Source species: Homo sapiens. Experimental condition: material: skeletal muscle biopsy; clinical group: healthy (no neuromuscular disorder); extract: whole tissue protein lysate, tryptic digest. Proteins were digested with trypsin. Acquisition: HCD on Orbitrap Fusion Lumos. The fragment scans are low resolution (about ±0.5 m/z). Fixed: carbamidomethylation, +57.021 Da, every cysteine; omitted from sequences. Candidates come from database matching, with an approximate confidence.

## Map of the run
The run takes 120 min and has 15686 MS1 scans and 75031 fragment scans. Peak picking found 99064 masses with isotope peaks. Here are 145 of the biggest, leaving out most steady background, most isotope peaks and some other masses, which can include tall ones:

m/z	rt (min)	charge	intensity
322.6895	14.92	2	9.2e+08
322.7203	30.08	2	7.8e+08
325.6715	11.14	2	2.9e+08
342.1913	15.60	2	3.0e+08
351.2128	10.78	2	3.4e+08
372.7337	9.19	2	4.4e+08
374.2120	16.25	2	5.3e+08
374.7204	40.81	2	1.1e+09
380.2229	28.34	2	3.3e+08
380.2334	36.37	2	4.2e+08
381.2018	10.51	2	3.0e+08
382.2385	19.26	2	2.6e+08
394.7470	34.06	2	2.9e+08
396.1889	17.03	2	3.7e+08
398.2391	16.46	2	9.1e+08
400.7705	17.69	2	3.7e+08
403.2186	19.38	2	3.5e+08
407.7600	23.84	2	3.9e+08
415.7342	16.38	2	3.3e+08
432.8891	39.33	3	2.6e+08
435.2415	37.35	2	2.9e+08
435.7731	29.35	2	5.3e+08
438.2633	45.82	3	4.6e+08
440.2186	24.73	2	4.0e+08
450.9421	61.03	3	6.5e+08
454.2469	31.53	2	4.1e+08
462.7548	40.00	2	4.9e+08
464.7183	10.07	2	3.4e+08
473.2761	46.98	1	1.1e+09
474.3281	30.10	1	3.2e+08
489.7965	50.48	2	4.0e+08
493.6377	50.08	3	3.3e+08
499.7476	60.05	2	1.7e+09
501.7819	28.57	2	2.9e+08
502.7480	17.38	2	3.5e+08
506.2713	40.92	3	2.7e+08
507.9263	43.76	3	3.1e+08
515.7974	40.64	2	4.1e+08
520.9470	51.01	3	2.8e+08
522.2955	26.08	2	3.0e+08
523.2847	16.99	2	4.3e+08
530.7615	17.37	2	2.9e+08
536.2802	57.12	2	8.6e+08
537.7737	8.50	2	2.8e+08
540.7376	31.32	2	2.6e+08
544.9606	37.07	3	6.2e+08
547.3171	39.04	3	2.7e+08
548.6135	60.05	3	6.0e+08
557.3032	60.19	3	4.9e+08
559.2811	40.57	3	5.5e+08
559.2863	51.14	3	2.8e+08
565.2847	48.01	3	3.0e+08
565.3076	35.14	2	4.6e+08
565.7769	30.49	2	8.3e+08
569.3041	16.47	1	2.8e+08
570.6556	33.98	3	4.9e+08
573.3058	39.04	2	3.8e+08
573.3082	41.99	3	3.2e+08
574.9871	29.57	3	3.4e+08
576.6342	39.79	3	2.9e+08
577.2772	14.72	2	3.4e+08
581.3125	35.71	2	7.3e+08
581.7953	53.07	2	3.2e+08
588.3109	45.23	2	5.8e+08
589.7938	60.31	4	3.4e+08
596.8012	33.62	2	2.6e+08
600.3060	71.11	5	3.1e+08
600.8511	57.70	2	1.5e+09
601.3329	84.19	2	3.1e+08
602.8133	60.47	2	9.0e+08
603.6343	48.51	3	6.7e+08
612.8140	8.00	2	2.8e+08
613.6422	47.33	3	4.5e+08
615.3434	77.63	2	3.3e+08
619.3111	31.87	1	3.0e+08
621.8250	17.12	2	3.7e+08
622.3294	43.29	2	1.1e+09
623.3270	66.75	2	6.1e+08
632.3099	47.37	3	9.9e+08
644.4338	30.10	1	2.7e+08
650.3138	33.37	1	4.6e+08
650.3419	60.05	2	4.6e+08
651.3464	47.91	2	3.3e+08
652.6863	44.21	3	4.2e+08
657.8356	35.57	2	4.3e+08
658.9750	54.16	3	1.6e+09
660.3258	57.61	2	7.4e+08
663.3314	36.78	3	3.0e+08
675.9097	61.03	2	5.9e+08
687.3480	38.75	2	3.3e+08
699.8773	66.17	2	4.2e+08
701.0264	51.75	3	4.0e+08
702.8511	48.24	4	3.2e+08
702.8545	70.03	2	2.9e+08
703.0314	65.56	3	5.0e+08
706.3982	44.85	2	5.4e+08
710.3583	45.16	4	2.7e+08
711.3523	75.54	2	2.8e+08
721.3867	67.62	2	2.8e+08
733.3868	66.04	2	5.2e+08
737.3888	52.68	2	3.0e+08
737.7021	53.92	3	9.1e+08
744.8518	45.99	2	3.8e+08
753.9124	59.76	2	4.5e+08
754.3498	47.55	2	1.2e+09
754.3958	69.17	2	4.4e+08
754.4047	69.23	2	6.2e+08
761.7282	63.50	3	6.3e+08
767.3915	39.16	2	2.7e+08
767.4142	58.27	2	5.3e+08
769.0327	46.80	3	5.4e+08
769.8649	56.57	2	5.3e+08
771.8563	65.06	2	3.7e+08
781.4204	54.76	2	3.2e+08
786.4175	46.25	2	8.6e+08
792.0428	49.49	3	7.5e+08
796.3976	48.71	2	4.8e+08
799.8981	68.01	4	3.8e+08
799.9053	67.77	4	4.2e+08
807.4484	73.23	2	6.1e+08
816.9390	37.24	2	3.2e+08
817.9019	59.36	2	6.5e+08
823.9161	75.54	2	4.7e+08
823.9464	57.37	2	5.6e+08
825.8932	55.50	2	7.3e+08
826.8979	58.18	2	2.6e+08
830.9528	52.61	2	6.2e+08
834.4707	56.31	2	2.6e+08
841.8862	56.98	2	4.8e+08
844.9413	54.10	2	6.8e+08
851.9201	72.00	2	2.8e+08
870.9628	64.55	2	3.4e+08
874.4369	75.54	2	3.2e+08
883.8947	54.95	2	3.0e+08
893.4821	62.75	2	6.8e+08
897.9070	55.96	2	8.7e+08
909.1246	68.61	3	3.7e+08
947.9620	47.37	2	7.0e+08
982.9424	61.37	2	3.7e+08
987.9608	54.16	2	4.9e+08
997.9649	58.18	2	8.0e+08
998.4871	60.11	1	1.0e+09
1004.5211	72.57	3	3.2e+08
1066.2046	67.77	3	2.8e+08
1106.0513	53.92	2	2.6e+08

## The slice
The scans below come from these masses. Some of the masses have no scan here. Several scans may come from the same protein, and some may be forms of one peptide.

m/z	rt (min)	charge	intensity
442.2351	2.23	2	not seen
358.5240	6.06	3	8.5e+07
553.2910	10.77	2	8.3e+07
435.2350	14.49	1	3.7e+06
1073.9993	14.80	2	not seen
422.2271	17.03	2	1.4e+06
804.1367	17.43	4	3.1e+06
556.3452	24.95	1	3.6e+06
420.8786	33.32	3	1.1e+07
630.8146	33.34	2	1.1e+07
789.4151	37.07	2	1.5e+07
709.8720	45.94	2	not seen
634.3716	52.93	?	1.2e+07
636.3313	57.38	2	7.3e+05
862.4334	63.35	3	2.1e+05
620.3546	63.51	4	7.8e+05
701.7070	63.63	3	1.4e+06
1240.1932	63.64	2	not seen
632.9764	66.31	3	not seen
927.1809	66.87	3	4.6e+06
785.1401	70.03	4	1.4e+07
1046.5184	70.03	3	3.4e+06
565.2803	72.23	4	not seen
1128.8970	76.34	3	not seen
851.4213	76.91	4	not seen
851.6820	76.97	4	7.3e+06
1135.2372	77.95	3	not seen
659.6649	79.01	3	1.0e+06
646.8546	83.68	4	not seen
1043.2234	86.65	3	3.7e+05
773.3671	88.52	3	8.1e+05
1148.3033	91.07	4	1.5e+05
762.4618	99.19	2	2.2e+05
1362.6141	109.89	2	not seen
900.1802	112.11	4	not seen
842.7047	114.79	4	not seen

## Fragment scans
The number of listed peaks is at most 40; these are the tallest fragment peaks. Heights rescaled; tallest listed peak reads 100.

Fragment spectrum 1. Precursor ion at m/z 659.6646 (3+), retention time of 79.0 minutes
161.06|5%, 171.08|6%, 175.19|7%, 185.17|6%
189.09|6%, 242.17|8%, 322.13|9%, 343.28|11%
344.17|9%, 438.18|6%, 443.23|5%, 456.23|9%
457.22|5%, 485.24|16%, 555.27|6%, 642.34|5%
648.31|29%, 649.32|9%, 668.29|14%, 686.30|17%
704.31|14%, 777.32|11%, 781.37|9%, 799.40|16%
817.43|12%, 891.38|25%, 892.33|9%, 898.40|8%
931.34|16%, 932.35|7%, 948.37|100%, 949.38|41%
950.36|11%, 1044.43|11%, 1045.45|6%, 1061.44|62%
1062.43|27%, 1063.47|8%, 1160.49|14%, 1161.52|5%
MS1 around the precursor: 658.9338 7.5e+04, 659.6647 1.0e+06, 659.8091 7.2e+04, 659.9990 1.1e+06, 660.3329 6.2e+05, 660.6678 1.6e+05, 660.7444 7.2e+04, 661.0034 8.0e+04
Assignments: y1 175.19, y2 322.13, y3 485.24, y4 648.31, y5 777.32, y6 891.38, y7 948.37, y8 1061.44, y9 1160.49, b2 189.09, b7 704.31, b8 817.43, y7-17 931.34, y8-17 1044.43, b2-18 171.08, b3-18 242.17, b5-18 456.23, b7-18 686.30, b8-18 799.40, b9-18 898.40, a2 161.06, y4 13C 649.32, y6 13C 892.33, y7-17 13C 932.35, y7 13C 949.38, y8-17 13C 1045.45, y8 13C 1062.43, y9 13C 1161.52
Proposed sequence: TSATITELVIGNEYYFR
ID confidence: highly likely, 90%
From: Myosin-binding protein C, slow-type (MYBPC1, Q00872)

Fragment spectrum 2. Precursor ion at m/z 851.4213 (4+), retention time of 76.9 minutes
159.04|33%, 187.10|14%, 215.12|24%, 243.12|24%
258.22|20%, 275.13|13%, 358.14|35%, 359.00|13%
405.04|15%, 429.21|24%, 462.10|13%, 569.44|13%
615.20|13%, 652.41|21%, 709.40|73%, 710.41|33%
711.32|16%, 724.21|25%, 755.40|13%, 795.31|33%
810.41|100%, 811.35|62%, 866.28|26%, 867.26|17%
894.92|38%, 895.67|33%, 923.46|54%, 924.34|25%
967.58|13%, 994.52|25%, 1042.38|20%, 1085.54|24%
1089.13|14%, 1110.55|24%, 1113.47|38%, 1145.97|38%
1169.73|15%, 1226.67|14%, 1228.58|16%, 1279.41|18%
Assignments: y2 275.13, y5 652.41, y6 709.40, y7 810.41, y8 923.46, y9 994.52, y17^2+ 894.92, y20^2+ 1089.13, y21^2+ 1145.97, b2 243.12, b3 358.14, b9 1042.38, b10 1113.47, b11 1226.67, b21^2+ 1169.73, y2-17 258.22, a2 215.12, a4 429.21, a10 1085.54, Imm-W 159.04, y6 13C 710.41, y7 13C 811.35, y8 13C 924.34
Proposed sequence: IEDVWGENVALTWTPPKDDGNAAITGYTIQK
ID confidence: highly likely, 90%
From: Myosin-binding protein C, slow-type (MYBPC1, Q00872)

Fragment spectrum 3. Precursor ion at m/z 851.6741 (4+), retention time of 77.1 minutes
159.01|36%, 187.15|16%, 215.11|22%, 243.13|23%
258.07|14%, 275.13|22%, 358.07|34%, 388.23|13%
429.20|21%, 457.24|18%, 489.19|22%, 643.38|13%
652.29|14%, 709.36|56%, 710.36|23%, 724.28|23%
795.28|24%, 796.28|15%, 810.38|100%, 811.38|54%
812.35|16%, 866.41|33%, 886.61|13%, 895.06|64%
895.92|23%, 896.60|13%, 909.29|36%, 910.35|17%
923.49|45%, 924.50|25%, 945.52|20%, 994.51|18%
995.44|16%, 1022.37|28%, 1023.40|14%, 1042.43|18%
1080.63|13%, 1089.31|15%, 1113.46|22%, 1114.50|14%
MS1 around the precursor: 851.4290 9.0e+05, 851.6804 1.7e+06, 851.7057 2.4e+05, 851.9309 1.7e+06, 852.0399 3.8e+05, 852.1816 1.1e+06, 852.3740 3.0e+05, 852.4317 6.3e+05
Assignments: y2 275.13, y3 388.23, y4 489.19, y5 652.29, y6 709.36, y7 810.38, y8 923.49, y9 994.51, y17^2+ 895.06, y18^2+ 945.52, y20^2+ 1089.31, b2 243.13, b3 358.07, b4 457.24, b5 643.38, b9 1042.43, b10 1113.46, y2-17 258.07, a2 215.11, a4 429.20, Imm-W 159.01, y6 13C 710.36, y7 13C 811.38, y8 13C 924.50, b10 13C 1114.50
Proposed sequence: IEDVWGENVALTWTPPKDDGNAAITGYTIQK with an M+1 precursor
ID confidence: less likely, 35%
Also possible: IEDVWGEN[+0.9840]VALTWTPPKDDGNAAITGYTIQK (less likely, 30%); IEDVWGENVALTWTPPKDDGN[+0.9840]AAITGYTIQK (less likely, 10%); something else (less likely, 25%)
From: Myosin-binding protein C, slow-type (MYBPC1, Q00872), if the peptide is right

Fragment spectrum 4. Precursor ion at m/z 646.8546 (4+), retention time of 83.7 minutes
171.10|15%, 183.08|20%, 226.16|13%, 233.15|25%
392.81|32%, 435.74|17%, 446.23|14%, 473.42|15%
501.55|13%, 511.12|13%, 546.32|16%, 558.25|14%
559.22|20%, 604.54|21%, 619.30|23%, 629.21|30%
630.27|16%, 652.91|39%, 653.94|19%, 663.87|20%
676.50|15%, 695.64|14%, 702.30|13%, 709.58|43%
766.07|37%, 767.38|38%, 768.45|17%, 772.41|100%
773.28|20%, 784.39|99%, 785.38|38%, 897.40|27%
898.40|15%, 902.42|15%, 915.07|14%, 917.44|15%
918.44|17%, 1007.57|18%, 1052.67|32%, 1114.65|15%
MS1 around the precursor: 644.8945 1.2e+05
Assignments: y4 446.23, y5 559.22, y7 784.39, y7^2+ 392.81, y8 897.40, y13^2+ 767.38, y16^2+ 915.07, y19^2+ 1052.67, y21^3+ 772.41, b2 171.10, y7 13C 785.38, y8 13C 898.40
Proposed sequence: LGVPLGAFHASLLHCLLPQLSSPR with an M+1 precursor
ID confidence: about even, 60%
Also possible: LGVPLGAFHASLLHCLLPQ[+0.9840]LSSPR (less likely, 5%); something else (less likely, 35%)
Either deamidation, or the instrument picked a heavier isotope.
From: Cullin-associated NEDD8-dissociated protein 2 (CAND2, O75155), if the peptide is right

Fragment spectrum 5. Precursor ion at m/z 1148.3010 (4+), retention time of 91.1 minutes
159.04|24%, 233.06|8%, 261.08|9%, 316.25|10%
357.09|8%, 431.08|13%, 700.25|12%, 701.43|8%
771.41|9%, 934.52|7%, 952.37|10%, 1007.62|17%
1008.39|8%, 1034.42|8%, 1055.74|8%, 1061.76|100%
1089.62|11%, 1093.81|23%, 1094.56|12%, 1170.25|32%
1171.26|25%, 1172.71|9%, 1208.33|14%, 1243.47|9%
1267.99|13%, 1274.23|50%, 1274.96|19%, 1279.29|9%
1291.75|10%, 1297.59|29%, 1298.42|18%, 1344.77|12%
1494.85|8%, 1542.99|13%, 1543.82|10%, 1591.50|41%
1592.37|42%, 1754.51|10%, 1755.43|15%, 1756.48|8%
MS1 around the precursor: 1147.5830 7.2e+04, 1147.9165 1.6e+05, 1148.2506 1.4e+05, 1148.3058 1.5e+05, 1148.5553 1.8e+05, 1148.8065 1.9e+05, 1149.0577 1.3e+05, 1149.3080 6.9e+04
Assignments: y4^2+ 261.08, y8 1034.42, y16^2+ 1007.62, y29^2+ 1754.51, y29^3+ 1170.25, y33^3+ 1297.59, b3 357.09, b6 700.25, b7 771.41, Imm-W 159.04
Proposed sequence: GLWEDVAPTLPDGHFDGILYDTYPLSEETWHTHQFNFIK with an M+1 precursor
ID confidence: about even, 55%
Also possible: something else (about even, 45%)
From: Guanidinoacetate N-methyltransferase (GAMT, Q14353), if the peptide is right

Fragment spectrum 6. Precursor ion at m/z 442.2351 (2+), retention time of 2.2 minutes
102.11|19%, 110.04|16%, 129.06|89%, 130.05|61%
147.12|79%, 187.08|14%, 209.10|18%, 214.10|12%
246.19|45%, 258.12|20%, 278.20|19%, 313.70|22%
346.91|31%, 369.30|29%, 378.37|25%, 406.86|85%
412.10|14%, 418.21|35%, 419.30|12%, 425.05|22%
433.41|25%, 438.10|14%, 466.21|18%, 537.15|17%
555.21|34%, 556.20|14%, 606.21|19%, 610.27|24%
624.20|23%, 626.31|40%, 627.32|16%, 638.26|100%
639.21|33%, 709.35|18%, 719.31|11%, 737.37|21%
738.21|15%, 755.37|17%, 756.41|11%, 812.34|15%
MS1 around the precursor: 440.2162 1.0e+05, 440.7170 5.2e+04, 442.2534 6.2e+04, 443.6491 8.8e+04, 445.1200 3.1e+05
Assignments: y1 147.12, y4 418.21, y5 555.21, y5^2+ 278.20, y6 626.31, y6^2+ 313.70, y7 755.37, y7^2+ 378.37, y8 812.34, y8^2+ 406.86, b2 129.06, b3 258.12, b5 466.21, b6 537.15, b7 624.20, b8 737.37, b7-18 606.21, b8-18 719.31, a8 709.35, b8^2+ or y7-18^2+ 369.30, parent-18^2+ 433.41, Imm-H 110.04, y4 13C 419.30, y5 13C 556.20, y6 13C 627.32
Proposed sequence: AGEAHASIK
ID confidence: almost certain, 99%
From: Myosin-binding protein C, slow-type (MYBPC1, Q00872)

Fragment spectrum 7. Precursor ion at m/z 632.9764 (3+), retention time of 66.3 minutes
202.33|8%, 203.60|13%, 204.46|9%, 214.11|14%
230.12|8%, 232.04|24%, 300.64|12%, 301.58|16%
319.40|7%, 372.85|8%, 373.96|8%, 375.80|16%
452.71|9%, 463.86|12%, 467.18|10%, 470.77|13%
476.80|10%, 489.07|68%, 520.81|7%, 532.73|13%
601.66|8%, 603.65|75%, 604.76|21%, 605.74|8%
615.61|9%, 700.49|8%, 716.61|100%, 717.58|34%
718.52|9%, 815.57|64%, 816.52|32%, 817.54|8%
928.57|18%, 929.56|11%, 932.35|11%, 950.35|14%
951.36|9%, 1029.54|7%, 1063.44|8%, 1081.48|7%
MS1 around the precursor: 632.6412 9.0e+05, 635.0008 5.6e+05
Assignments: y5 603.65, y6 716.61, y7 815.57, y8 928.57, y9 1029.54, b10 1081.48, y5 13C 604.76, y6 13C 717.58, y7 13C 816.52, y8 13C 929.56
Proposed sequence: TESYPDSSTLVIDIAER with an M+1 precursor
ID confidence: less likely, 35%
Also possible: something else (more likely than not, 65%)
From: Myosin-binding protein C, slow-type (MYBPC1, Q00872), if the peptide is right

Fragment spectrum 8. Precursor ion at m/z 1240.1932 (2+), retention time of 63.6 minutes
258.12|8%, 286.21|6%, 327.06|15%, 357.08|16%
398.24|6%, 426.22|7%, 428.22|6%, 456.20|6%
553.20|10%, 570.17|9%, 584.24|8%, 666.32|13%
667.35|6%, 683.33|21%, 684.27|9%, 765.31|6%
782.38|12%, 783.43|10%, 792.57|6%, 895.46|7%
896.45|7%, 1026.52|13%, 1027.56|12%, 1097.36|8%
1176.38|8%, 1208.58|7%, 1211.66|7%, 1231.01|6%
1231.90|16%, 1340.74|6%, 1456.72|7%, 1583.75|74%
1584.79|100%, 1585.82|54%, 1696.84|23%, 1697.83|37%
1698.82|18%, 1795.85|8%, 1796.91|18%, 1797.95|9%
Assignments: y8 1026.52, y10 1211.66, y11 1340.74, y13 1584.79, y14 1697.83, y15 1796.91, y19^2+ 1097.36, b3 286.21, b4 357.08, b5 456.20, b6 570.17, b7 683.33, b8 782.38, b9 895.46, b6-17 553.20, b7-17 666.32, b8-17 765.31, a3 258.12, a5 428.22, parent-18^2+ 1231.01, parent-17^2+ 1231.90, b7-17 13C 667.35, b7 13C 684.27, y13 13C 1585.82, y14 13C 1698.82, y15 13C 1797.95
Proposed sequence: VGEAVNLVIPFQ[+0.9840]GKPRPELTWK
ID confidence: about even, 40%
Also possible: VGEAVNLVIPFQGKPRPELTWK with an M+1 precursor (about even, 40%); something else (less likely, 20%)
Either deamidation, or the instrument picked a heavier isotope.
From: Myosin-binding protein C, slow-type (MYBPC1, Q00872)

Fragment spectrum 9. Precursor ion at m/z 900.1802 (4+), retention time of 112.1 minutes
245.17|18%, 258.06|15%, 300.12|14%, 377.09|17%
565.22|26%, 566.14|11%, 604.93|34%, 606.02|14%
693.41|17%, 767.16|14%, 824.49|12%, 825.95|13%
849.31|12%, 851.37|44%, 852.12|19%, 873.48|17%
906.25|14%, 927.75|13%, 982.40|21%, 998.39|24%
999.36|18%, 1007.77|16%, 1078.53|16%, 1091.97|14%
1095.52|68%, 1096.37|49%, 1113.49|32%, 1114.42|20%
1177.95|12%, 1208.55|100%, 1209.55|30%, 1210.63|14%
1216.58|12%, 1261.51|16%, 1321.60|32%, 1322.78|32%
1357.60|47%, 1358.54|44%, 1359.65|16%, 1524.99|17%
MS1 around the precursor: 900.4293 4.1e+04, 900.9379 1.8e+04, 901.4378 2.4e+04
Assignments: y3 377.09, y5 565.22, y6 693.41, y8 851.37, y9 998.39, y10 1113.49, y12 1357.60, b9 982.40, b10 1095.52, b11 1208.55, b11^2+ 604.93, b12 1321.60, y2-18 258.06, y5 13C 566.14, y9 13C 999.36, b10 13C 1096.37, y10 13C 1114.42, b11 13C 1209.55, b12 13C 1322.78, y12 13C 1358.54
Proposed sequence: VMEDAHLDAILILGEAFASDEPFDFGTQSTTEK
ID confidence: highly likely, 90%
From: Atypical kinase COQ8A, mitochondrial (COQ8A, Q8NI60)

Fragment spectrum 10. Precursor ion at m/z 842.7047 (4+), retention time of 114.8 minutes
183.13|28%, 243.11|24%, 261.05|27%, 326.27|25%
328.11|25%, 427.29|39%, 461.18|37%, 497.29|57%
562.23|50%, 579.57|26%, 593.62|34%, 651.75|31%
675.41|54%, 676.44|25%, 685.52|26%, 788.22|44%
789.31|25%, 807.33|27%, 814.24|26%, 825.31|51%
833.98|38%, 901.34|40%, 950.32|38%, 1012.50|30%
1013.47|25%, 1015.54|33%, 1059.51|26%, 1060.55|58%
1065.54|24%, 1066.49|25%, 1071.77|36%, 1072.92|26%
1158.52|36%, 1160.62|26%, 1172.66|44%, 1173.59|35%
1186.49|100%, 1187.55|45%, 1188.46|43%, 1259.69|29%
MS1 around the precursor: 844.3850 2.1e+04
Assignments: y3 461.18, y4 562.23, y5 675.41, y6 788.22, y9 1071.77, y10 1158.52, y11 1259.69, y15^2+ 814.24, y28^3+ 1066.49, b10 1186.49, b10^2+ 593.62, b14^2+ 807.33, b17^2+ 950.32, a9 1059.51, y7 or b8 901.34, y5 13C 676.44, y6 13C 789.31, y9 13C 1072.92, b10 13C 1187.55
Proposed sequence: LGMAPFHFWVPEVTQGTPLTSGLLLLTWQK
ID confidence: highly likely, 90%
From: NADH-ubiquinone oxidoreductase chain 2 (MT-ND2, P03891)

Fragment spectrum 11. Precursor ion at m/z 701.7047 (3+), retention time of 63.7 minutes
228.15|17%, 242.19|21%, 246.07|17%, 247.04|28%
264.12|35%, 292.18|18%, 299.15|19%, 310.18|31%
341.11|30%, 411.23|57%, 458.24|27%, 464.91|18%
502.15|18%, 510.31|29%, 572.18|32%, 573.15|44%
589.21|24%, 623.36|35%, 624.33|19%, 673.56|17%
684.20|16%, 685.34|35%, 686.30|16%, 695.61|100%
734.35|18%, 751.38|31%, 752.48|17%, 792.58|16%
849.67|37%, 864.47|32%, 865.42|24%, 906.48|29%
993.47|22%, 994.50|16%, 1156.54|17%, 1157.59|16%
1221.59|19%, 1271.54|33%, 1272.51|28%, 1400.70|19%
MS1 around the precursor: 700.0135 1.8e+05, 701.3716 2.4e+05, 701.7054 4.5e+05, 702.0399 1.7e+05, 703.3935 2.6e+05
Assignments: y2 310.18, y3 411.23, y4 510.31, y5 623.36, y11 1400.70, y14^2+ 849.67, y15^2+ 906.48, y6-18 734.35, b4-17 502.15, b5-18 572.18, b6-18 685.34, b8-18^2+ 464.91, b10-17 1221.59, a2 264.12, b2 or y2-18 292.18, parent-18^3+ 695.61, y5 13C 624.33
Proposed sequence: QYINAIKDYELQ[+0.9840]LVTYK
ID confidence: highly likely, 85%
Also possible: something else (less likely, 15%)
From: Plectin (PLEC, Q15149)

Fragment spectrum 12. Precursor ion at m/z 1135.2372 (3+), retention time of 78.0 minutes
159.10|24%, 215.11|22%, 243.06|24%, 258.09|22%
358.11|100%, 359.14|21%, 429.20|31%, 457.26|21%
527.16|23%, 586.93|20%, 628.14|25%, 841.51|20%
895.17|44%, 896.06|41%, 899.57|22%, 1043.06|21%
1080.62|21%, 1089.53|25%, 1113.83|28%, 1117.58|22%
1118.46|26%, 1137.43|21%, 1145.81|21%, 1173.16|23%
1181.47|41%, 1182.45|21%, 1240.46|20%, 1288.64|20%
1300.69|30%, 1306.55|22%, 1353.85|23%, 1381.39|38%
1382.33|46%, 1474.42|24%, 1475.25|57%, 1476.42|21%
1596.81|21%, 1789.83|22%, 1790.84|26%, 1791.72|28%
Relative to scan 2, the neutral mass is about 1.03 Da heavier. The peaks in common include scan 2's b2, b3, y17^2+, y20^2+ and y21^2+.
Assignments: y17 1789.83, y17^2+ 895.17, y20^2+ 1089.53, y21^2+ 1145.81, y22^2+ 1181.47, y26^2+ 1381.39, y27^2+ 1474.42, b2 243.06, b3 358.11, b4 457.26, b23^2+ 1240.46, y2-18 258.09, y20-18^2+ 1080.62, b14-18 1596.81, a2 215.11, a4 429.20, y21-18^2+ or y21-17^2+ 1137.43, Imm-W 159.10, b3 13C 359.14, y17 13C 1790.84
Proposed sequence: IEDVWGENVALTWTPPKDDGNAAITGYTIQ[+0.9840]K
ID confidence: about even, 50%
Also possible: IEDVWGENVALTWTPPKDDGN[+0.9840]AAITGYTIQK (less likely, 20%); IEDVWGENVALTWTPPKDDGNAAITGYTIQK with an M+1 precursor (less likely, 10%); something else (less likely, 20%)
From: Myosin-binding protein C, slow-type (MYBPC1, Q00872), if the peptide is right

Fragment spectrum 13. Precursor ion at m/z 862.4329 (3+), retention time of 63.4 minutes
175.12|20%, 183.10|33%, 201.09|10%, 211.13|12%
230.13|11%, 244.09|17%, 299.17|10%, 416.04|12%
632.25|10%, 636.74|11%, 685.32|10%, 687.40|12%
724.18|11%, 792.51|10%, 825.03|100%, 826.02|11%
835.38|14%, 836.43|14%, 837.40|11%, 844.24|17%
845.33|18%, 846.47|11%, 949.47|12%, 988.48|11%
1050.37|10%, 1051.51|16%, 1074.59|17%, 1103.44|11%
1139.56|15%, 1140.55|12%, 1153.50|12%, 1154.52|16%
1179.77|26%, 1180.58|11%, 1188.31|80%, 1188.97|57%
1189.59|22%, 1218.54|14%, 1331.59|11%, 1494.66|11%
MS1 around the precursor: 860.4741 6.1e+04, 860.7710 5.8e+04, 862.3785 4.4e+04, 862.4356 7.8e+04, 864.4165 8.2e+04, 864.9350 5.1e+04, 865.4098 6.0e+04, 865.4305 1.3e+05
Assignments: y1 175.12, y8 988.48, y9 1103.44, y10 1218.54, y11 1331.59, y14^2+ 845.33, y17^3+ 687.40, y20^2+ 1188.31, y20^3+ 792.51, y21^3+ 825.03, b2 211.13, a2 183.10, y19^2+ or b20-18^2+ 1139.56
Proposed sequence: LPPMSEELNDKIDDLSQEIKDR
ID confidence: highly likely, 90%
From: Laminin subunit alpha-2 (LAMA2, P24043)

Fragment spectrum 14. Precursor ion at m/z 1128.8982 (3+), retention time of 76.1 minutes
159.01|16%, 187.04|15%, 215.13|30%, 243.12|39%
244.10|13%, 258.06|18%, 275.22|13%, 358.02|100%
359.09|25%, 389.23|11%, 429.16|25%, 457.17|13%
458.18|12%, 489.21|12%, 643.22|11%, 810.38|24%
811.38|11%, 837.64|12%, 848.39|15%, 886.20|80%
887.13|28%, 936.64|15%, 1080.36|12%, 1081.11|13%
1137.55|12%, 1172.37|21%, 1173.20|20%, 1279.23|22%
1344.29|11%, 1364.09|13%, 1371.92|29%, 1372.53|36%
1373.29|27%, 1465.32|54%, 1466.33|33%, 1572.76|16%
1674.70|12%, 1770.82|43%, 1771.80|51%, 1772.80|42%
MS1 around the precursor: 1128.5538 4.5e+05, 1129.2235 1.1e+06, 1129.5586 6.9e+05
Assignments: none made
Proposed sequence: no confident match

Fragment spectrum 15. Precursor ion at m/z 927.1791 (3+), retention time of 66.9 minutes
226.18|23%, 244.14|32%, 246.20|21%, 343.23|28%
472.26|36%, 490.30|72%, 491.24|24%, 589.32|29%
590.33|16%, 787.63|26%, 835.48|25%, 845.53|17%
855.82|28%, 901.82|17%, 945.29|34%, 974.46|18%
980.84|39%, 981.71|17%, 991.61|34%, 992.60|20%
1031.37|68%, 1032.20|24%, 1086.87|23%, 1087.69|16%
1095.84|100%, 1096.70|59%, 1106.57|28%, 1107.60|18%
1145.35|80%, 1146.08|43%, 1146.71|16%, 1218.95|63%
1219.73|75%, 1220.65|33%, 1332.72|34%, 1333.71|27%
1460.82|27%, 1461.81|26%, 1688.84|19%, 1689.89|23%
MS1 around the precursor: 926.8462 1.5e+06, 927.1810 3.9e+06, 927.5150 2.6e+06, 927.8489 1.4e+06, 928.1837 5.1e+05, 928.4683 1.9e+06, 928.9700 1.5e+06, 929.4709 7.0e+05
Assignments: y2 246.20, y4^2+ 244.14, y8 835.48, y9 991.61, y10 1106.57, y11 1219.73, y12 1332.72, y15 1689.89, y15^2+ 845.53, y16^2+ 901.82, y17^2+ 945.29, y18^2+ 980.84, y19^2+ 1031.37, y20^2+ 1095.84, y21^2+ 1145.35, y22^2+ 1218.95, y23^3+ 855.82, b3 343.23, b4 490.30, b5 589.32, y9-17 974.46, b4-18 472.26, b4 13C 491.24, y9 13C 992.60, y10 13C 1107.60, y11 13C 1220.65, y12 13C 1333.71
Proposed sequence: VDKFVETASIDIQ[+0.9840]IIDRPGPPQIVK
ID confidence: more likely than not, 70%
Also possible: VDKFVETASIDIQIIDRPGPPQ[+0.9840]IVK (less likely, 5%); something else (less likely, 25%)
The doubt is over which residue is modified.
From: Myosin-binding protein C, slow-type (MYBPC1, Q00872), if the peptide is right

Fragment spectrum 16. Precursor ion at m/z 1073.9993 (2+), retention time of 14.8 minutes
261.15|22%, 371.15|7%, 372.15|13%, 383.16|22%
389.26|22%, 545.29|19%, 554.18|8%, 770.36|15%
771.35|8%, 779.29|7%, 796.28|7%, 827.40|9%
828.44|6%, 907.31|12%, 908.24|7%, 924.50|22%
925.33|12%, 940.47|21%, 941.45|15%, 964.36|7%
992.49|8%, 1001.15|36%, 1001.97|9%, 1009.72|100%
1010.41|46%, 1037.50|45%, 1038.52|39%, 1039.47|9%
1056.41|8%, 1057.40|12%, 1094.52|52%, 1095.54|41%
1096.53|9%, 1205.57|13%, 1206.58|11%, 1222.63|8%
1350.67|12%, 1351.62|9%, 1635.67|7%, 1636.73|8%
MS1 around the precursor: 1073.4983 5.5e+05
Assignments: y6 796.28, y8 1038.52, b4 389.26, b9 1010.41, b11 1222.63, b12 1351.62, y6-17 779.29, b4-18 371.15, b4-17 372.15, b9-18 992.49, b11-17 1205.57, y8 13C 1039.47, b11-17 13C 1206.58
Proposed sequence: TTEGLNCSFVLEM[+15.9949]VNNFR
ID confidence: highly likely, 90%
From: Diacylglycerol kinase delta (DGKD, Q16760)

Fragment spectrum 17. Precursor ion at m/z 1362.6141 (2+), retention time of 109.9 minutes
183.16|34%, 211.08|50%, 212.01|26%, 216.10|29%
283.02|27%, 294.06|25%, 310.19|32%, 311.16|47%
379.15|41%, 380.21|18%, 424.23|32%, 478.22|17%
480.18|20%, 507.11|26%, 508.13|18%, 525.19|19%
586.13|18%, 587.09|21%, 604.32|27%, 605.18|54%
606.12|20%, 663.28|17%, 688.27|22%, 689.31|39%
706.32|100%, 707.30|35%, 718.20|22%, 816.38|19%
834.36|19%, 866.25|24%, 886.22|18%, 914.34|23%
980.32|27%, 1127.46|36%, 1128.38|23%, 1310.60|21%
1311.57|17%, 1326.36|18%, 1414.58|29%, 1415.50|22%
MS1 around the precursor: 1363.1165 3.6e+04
Assignments: y2 283.02, y6 706.32, y7 834.36, y11 1310.60, b2 212.01, b3 311.16, b6 718.20, b8 980.32, b9 1127.46, b12 1414.58, y4-18 478.22, y6-18 688.27, y6-17 689.31, y7-18 816.38, b3-17 294.06, b5-17 586.13, y6 13C 707.30, b9 13C 1128.38, y11 13C 1311.57, b12 13C 1415.50
Proposed sequence: NPVYEDFDFSEAPMFTQPLVNTY
ID confidence: highly likely, 90%
From: Myosin-binding protein C, slow-type (MYBPC1, Q00872)

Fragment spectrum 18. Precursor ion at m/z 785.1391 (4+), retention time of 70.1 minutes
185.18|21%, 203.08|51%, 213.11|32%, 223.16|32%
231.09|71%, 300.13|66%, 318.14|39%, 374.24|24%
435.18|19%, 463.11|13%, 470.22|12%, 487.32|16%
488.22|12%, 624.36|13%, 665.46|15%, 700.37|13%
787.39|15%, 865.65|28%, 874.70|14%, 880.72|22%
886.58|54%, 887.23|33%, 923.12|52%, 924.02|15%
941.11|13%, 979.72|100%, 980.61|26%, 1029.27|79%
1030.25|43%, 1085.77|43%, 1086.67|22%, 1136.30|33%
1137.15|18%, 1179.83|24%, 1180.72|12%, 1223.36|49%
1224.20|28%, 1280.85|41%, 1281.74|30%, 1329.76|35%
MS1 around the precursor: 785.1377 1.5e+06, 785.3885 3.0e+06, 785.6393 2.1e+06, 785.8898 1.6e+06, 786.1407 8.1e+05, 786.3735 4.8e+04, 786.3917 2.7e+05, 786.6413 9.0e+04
Assignments: y3 374.24, y4 487.32, y5 624.36, y6 787.39, y7 886.58, y15^2+ 865.65, y16^2+ 923.12, y17^2+ 979.72, y18^2+ 1029.27, y19^2+ 1085.77, y20^2+ 1136.30, y21^2+ 1179.83, y22^2+ 1223.36, y23^2+ 1280.85, y25^3+ 941.11, b2 231.09, b3 318.14, y4-17 470.22, b2-18 213.11, b3-18 300.13, b4-18 463.11, a2 203.08
Proposed sequence: TESYPDSSTLVIDIAERDDSGVYHINLK
ID confidence: almost certain, 99%
From: Myosin-binding protein C, slow-type (MYBPC1, Q00872)

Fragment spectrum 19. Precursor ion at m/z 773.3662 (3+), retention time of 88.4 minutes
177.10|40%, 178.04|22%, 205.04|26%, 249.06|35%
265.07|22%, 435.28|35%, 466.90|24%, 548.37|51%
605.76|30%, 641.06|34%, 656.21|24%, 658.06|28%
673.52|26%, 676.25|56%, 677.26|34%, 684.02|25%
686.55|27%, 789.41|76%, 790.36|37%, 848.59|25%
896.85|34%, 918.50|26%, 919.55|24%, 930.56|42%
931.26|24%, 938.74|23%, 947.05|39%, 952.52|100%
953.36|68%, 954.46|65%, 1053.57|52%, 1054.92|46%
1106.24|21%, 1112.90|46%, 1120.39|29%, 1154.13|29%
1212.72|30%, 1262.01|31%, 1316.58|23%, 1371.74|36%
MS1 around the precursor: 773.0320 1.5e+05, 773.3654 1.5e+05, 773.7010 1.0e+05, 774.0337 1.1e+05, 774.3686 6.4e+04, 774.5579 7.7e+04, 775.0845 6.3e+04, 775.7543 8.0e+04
Assignments: y3 435.28, y4 548.37, y5 676.25, y6 789.41, y7 952.52, y8 1053.57, y10^2+ 641.06, b2 205.04, a2 177.10, y6 13C 790.36, y7 13C 953.36
Proposed sequence: GFFDPNTEENLTYLQLMER with an M+1 precursor
ID confidence: highly likely, 85%
Also possible: something else (less likely, 15%)
From: Plectin (PLEC, Q15149)

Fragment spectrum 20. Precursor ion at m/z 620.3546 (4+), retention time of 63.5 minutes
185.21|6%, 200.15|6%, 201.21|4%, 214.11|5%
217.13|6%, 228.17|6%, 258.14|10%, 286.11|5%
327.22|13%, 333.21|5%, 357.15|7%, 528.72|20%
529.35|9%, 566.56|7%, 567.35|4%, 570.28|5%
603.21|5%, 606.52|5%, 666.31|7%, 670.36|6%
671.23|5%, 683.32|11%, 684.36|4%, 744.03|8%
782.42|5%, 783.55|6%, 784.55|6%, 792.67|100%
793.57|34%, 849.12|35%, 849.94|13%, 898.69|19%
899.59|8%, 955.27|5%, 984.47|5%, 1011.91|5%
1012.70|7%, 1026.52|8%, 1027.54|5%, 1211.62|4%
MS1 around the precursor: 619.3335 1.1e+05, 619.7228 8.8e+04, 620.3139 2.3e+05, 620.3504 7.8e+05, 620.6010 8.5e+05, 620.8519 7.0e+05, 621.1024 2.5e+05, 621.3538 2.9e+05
Assignments: y2 333.21, y8 1026.52, y10 1211.62, y10^2+ 606.52, y11^2+ 670.36, y12^2+ 744.03, y13^2+ 792.67, y13^3+ 528.72, y14^2+ 849.12, y15^2+ 898.69, y16^2+ 955.27, y17^2+ 1011.91, b3 286.11, b4 357.15, b6 570.28, b7 683.32, b8 782.42, y4-18 529.35, y13-18^2+ 783.55, b7-17 666.31, a3 258.14, b7 13C 684.36, y8 13C 1027.54
Proposed sequence: VGEAVNLVIPFQGKPRPELTWK
ID confidence: almost certain, 99%
From: Myosin-binding protein C, slow-type (MYBPC1, Q00872)

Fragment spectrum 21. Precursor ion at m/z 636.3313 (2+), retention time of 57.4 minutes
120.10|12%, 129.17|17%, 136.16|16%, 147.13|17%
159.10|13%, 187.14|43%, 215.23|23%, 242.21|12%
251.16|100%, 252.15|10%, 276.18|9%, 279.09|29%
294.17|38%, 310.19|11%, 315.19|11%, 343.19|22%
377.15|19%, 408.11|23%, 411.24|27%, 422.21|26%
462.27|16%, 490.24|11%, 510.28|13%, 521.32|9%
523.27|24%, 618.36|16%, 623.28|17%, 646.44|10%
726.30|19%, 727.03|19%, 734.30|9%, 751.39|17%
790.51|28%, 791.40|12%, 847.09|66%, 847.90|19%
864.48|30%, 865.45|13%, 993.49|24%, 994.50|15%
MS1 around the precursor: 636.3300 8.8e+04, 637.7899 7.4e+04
Relative to scan 11, this peptide measures about 831.44 Da lighter. Shared peaks include scan 11's y2, y3, y4 and y5.
Assignments: y1 147.13, y2 310.19, y3 411.24, y4 510.28, y5 623.28, y6 751.39, y7 864.48, y8 993.49, b2 279.09, b3 408.11, b4 521.32, y1-18 129.17, a2 251.16, a6 or y6-17 734.30, Imm-Y 136.16, y7 13C 865.45, y8 13C 994.50
Proposed sequence: DYELQLVTYK
ID confidence: almost certain, 99%
From: Plectin (PLEC, Q15149)

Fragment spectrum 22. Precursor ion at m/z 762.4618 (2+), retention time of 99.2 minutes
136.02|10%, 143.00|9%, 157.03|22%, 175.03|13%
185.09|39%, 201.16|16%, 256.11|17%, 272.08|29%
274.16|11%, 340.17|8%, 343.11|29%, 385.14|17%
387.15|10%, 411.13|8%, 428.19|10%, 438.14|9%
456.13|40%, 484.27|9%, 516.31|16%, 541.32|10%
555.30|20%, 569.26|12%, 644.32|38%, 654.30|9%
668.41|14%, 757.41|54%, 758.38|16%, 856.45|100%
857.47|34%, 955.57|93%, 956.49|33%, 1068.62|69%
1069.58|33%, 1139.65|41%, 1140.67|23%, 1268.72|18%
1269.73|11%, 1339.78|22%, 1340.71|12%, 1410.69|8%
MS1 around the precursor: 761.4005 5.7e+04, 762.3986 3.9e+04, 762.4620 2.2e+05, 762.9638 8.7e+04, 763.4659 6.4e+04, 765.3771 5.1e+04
Assignments: y1 175.03, y2 274.16, y3 387.15, y4 516.31, y5 644.32, y6 757.41, y7 856.45, y8 955.57, y9 1068.62, y10 1139.65, y11 1268.72, y12 1339.78, y13 1410.69, b2 185.09, b3 256.11, b4 385.14, b5 456.13, b6 569.26, b7 668.41, b5-18 438.14, a5 428.19, a6 541.32, y1-18 or a2 157.03, y6 13C 758.38, y7 13C 857.47, y8 13C 956.49, y9 13C 1069.58, y10 13C 1140.67, y11 13C 1269.73, y12 13C 1340.71
Proposed sequence: IAAEALVVLQELVR
ID confidence: almost certain, 99%
From: Cullin-associated NEDD8-dissociated protein 2 (CAND2, O75155)

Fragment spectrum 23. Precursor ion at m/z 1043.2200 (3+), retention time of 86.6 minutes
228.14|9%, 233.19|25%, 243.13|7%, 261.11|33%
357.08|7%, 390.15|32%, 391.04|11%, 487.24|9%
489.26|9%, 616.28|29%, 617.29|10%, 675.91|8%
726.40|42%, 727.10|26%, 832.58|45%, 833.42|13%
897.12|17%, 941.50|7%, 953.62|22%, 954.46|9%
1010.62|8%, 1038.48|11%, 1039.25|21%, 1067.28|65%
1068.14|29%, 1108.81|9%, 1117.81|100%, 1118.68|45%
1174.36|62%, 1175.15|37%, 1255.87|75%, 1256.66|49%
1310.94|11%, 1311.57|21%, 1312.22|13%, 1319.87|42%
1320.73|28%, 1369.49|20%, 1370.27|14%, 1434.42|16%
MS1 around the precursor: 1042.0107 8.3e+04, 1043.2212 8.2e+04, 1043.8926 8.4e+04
Assignments: y4 487.24, y5 616.28, y8 941.50, y12^2+ 675.91, y13^2+ 726.40, y15^2+ 832.58, y16^2+ 897.12, y17^2+ 953.62, y19^2+ 1038.48, y20^2+ 1067.28, y21^2+ 1117.81, y22^2+ 1174.36, y23^2+ 1255.87, y24^2+ 1319.87, y25^2+ 1369.49, b2 261.11, b3 390.15, b4 489.26, y6-18^2+ 357.08, b2-18 243.13, a2 233.19, y21-18^2+ or b10 1108.81, b24-18^2+ or y24-17^2+ 1311.57, b3 13C 391.04
Proposed sequence: FLEVQYLTGGLIEPDTPGRVPLDEALQR with an M+1 precursor
ID confidence: highly likely, 85%
Also possible: something else (less likely, 15%)
From: Plectin (PLEC, Q15149)

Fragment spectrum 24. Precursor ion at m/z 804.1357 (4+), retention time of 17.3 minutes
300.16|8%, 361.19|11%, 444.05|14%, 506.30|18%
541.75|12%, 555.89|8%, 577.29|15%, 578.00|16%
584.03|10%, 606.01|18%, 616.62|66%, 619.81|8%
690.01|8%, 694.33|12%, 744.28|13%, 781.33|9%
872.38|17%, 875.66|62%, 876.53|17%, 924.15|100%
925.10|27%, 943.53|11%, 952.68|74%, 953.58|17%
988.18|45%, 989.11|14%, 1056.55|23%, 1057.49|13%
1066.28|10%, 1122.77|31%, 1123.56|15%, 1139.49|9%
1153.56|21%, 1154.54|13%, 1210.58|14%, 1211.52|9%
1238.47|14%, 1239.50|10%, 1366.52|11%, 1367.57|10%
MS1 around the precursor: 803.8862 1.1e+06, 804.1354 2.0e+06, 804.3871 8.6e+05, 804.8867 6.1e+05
Assignments: y8^2+ 541.75, y9 1139.49, y10 1238.47, y10^2+ 619.81, b5 578.00, b17^2+ 988.18, b19^2+ 1066.28, a8 924.15, y10 13C 1239.50
Proposed sequence: YGEVEEMNVCDNLGDHLVGNVYVKFR[+0.9840]R
ID confidence: less likely, 25%
Also possible: YGEVEEMNVCDNLGDHLVGNVYVKFRR with an M+1 precursor (less likely, 10%); YGEVEEMNVCDNLGDHLVGN[+0.9840]VYVKFRR (less likely, 5%); something else (about even, 60%)
From: Splicing factor U2AF 35 kDa subunit (U2AF1, Q01081), if the peptide is right

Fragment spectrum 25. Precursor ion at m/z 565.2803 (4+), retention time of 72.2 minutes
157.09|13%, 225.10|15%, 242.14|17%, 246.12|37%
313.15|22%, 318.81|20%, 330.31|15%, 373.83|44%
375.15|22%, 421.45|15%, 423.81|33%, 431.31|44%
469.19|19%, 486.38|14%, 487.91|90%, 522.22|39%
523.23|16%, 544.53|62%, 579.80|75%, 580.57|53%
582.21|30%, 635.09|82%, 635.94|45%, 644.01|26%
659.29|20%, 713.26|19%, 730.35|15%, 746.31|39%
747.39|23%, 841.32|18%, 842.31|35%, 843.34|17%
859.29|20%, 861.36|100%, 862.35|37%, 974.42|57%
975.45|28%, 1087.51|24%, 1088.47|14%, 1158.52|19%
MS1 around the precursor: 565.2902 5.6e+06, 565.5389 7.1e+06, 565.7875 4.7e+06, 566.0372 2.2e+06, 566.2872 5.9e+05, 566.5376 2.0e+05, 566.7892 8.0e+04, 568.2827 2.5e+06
Assignments: y2 246.12, y6 746.31, y6^2+ 373.83, y7 859.29, b4 431.31, b10 1158.52, b10^2+ 579.80, b11^2+ 644.01, y1-18 157.09, y7-18 or y14-18^2+ 841.32, y6 13C 747.39
Proposed sequence: AETEQGEQQR[+0.9840]QLLEEELAR
ID confidence: more likely than not, 65%
Also possible: something else (less likely, 35%)
From: Plectin (PLEC, Q15149), if the peptide is right

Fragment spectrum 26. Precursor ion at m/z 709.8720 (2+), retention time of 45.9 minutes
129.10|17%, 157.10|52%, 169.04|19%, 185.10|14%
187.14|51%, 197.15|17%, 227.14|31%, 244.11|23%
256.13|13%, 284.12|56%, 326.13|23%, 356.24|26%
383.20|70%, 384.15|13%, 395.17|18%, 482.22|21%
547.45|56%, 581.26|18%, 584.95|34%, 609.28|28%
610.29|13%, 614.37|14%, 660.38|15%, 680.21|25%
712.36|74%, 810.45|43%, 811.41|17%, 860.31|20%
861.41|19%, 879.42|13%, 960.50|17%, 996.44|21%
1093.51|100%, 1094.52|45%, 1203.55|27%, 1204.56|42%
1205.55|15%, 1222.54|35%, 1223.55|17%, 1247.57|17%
Assignments: y6 614.37, y7^2+ 356.24, y8 810.45, y9 996.44, y10 1093.51, y10^2+ 547.45, y11 1222.54, y12^2+ 660.38, b2 197.15, b3 326.13, b5 609.28, y1-18 157.10, a2 169.04, a4 395.17, a5 581.26, b5 13C 610.29, y8 13C 811.41, y10 13C 1094.52, y11 13C 1223.55
Proposed sequence: VPEPWVPPSSAPR
ID confidence: almost certain, 99%
From: Junctional sarcoplasmic reticulum protein 1 (JSRP1, Q96MG2)

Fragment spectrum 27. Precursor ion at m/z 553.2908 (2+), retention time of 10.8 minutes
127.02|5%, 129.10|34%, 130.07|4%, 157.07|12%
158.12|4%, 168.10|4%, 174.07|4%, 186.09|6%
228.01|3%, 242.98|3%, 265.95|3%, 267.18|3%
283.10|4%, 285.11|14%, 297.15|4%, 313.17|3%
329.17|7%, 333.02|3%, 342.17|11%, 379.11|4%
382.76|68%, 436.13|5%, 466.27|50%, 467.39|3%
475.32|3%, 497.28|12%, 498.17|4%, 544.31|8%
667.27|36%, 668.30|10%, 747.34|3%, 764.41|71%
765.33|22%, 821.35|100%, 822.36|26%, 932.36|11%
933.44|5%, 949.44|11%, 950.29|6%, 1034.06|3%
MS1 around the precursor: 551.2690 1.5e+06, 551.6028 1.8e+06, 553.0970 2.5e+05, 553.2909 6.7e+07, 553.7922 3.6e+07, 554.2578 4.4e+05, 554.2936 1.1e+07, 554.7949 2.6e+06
Assignments: y7 821.35, y8 949.44, y8^2+ 475.32, b2 285.11, b8^2+ 466.27, y1-18 157.07, y8-17 932.36, a1 129.10, parent-18^2+ 544.31, y7 13C 822.36, y8-17 13C 933.44, y8 13C 950.29
Proposed sequence: RQFPHGAHR
ID confidence: less likely, 25%
Also possible: GVQWM[+15.9949]ELVK (less likely, 20%); something else (about even, 55%)
Another sequence also explains some of the peaks.
From: E3 ubiquitin-protein ligase RNF180 (RNF180, Q86T96), if the peptide is right

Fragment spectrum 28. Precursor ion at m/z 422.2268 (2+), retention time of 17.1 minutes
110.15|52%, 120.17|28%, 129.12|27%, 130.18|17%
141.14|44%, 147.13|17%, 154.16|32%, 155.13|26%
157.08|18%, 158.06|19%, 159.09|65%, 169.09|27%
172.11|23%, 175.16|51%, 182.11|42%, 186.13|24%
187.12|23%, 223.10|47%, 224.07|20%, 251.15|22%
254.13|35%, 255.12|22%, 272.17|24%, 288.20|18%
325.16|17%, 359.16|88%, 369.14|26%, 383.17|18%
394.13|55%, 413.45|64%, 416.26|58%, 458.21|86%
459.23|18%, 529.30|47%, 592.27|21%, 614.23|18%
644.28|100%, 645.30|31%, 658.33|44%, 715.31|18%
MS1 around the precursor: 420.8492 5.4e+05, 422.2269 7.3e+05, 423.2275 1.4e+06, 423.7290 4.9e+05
Assignments: y1 175.16, y2 272.17, y3 359.16, y4 458.21, y5 644.28, y6 715.31, y1-18 157.08, y1-17 158.06, y2-18 254.13, b2-18 182.11, b3-17 369.14, a2 172.11, parent-18^2+ 413.45, Imm-W 159.09, y4 13C 459.23, y5 13C 645.30
Proposed sequence: QAWVSPR
ID confidence: almost certain, 99%
From: Junctional sarcoplasmic reticulum protein 1 (JSRP1, Q96MG2)

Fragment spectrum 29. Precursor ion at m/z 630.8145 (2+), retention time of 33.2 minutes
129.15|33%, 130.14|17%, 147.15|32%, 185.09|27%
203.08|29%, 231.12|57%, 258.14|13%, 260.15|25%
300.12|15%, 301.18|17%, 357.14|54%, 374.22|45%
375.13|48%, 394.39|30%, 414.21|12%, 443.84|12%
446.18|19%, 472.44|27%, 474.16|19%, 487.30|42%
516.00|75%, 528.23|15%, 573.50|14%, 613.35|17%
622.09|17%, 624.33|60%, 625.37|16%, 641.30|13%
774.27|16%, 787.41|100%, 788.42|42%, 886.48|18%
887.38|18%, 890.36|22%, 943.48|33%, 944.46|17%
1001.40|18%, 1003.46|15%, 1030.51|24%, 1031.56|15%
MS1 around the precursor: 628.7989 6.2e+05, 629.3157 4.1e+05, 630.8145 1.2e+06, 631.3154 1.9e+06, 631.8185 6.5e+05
Against scan 18, this peptide measures about 1876.91 Da lighter. Recurring here: that scan's y3, y4, y5, y6 and y7.
Assignments: y1 147.15, y2 260.15, y3 374.22, y4 487.30, y5 624.33, y6 787.41, y6^2+ 394.39, y7 886.48, y7^2+ 443.84, y8 943.48, y8^2+ 472.44, y9 1030.51, y9^2+ 516.00, y10^2+ 573.50, b2 231.12, b4 375.13, b5 474.16, b7 774.27, b8 887.38, b9 1001.40, y1-18 129.15, b3-18 300.12, a2 203.08, a5 446.18, b4-18 or y3-17 357.14, parent-18^2+ 622.09, y5 13C 625.37, y6 13C 788.42, y8 13C 944.46, y9 13C 1031.56
Proposed sequence: DDSGVYHINLK
ID confidence: almost certain, 99%
From: Myosin-binding protein C, slow-type (MYBPC1, Q00872)

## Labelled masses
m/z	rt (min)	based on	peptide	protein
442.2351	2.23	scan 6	AGEAHASIK	MYBPC1
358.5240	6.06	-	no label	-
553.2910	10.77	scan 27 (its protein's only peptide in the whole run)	RQFPHGAHR (only a guess)	RNF180, if the peptide is right (rests on one peptide)
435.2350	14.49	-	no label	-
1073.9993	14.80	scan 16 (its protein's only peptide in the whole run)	TTEGLNCSFVLEM[+15.9949]VNNFR	DGKD (rests on one peptide)
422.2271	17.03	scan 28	QAWVSPR	JSRP1
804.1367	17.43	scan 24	YGEVEEMNVCDNLGDHLVGNVYVKFR[+0.9840]R (only a guess)	U2AF1, if the peptide is right
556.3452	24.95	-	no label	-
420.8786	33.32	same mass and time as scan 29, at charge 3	DDSGVYHINLK	MYBPC1
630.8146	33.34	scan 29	DDSGVYHINLK	MYBPC1
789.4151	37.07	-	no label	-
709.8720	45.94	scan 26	VPEPWVPPSSAPR	JSRP1
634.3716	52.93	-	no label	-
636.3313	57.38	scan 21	DYELQLVTYK	PLEC
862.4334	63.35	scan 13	LPPMSEELNDKIDDLSQEIKDR	LAMA2
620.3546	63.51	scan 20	VGEAVNLVIPFQGKPRPELTWK	MYBPC1
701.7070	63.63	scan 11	QYINAIKDYELQ[+0.9840]LVTYK	PLEC
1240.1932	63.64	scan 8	VGEAVNLVIPFQ[+0.9840]GKPRPELTWK (uncertain)	MYBPC1
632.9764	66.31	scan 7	TESYPDSSTLVIDIAER with an M+1 precursor (only a guess)	MYBPC1, if the peptide is right
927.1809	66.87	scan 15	VDKFVETASIDIQ[+0.9840]IIDRPGPPQIVK (uncertain)	MYBPC1, if the peptide is right
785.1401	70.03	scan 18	TESYPDSSTLVIDIAERDDSGVYHINLK	MYBPC1
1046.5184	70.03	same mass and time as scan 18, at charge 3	TESYPDSSTLVIDIAERDDSGVYHINLK	MYBPC1
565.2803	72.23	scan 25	AETEQGEQQR[+0.9840]QLLEEELAR (uncertain)	PLEC, if the peptide is right
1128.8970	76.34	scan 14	no label	-
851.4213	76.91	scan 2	IEDVWGENVALTWTPPKDDGNAAITGYTIQK	MYBPC1
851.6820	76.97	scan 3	IEDVWGENVALTWTPPKDDGNAAITGYTIQK with an M+1 precursor (only a guess)	MYBPC1, if the peptide is right
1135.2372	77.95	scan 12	IEDVWGENVALTWTPPKDDGNAAITGYTIQ[+0.9840]K (uncertain)	MYBPC1, if the peptide is right
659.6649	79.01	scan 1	TSATITELVIGNEYYFR	MYBPC1
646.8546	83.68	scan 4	LGVPLGAFHASLLHCLLPQLSSPR with an M+1 precursor (uncertain)	CAND2, if the peptide is right
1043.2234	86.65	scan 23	FLEVQYLTGGLIEPDTPGRVPLDEALQR with an M+1 precursor	PLEC
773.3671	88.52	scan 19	GFFDPNTEENLTYLQLMER with an M+1 precursor	PLEC
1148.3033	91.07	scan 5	GLWEDVAPTLPDGHFDGILYDTYPLSEETWHTHQFNFIK with an M+1 precursor (uncertain)	GAMT, if the peptide is right
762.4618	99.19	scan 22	IAAEALVVLQELVR	CAND2
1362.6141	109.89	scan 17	NPVYEDFDFSEAPMFTQPLVNTY	MYBPC1
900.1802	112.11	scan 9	VMEDAHLDAILILGEAFASDEPFDFGTQSTTEK	COQ8A
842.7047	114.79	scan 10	LGMAPFHFWVPEVTQGTPLTSGLLLLTWQK	MT-ND2

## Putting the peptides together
- Scans 1, 2, 6, 8, 17, 18, 20 and 29: 7 peptides of Myosin-binding protein C, slow-type (MYBPC1, Q00872). These scans cover residues 575-602, 605-613, 853-874, 940-970, 988-1004 and 1035-1057 of its 1141 residues. Scans 3, 7, 12 and 15 may belong here too.
- Scans 11, 19, 21 and 23: 4 peptides of Plectin (PLEC, Q15149). These scans cover residues 1411-1427, 4226-4244 and 4524-4551 of its 4684 residues. Scan 25 may belong here too.
- Scans 26 and 28: 2 peptides of Junctional sarcoplasmic reticulum protein 1 (JSRP1, Q96MG2). These scans cover residues 158-170 and 304-310 of its 331 residues.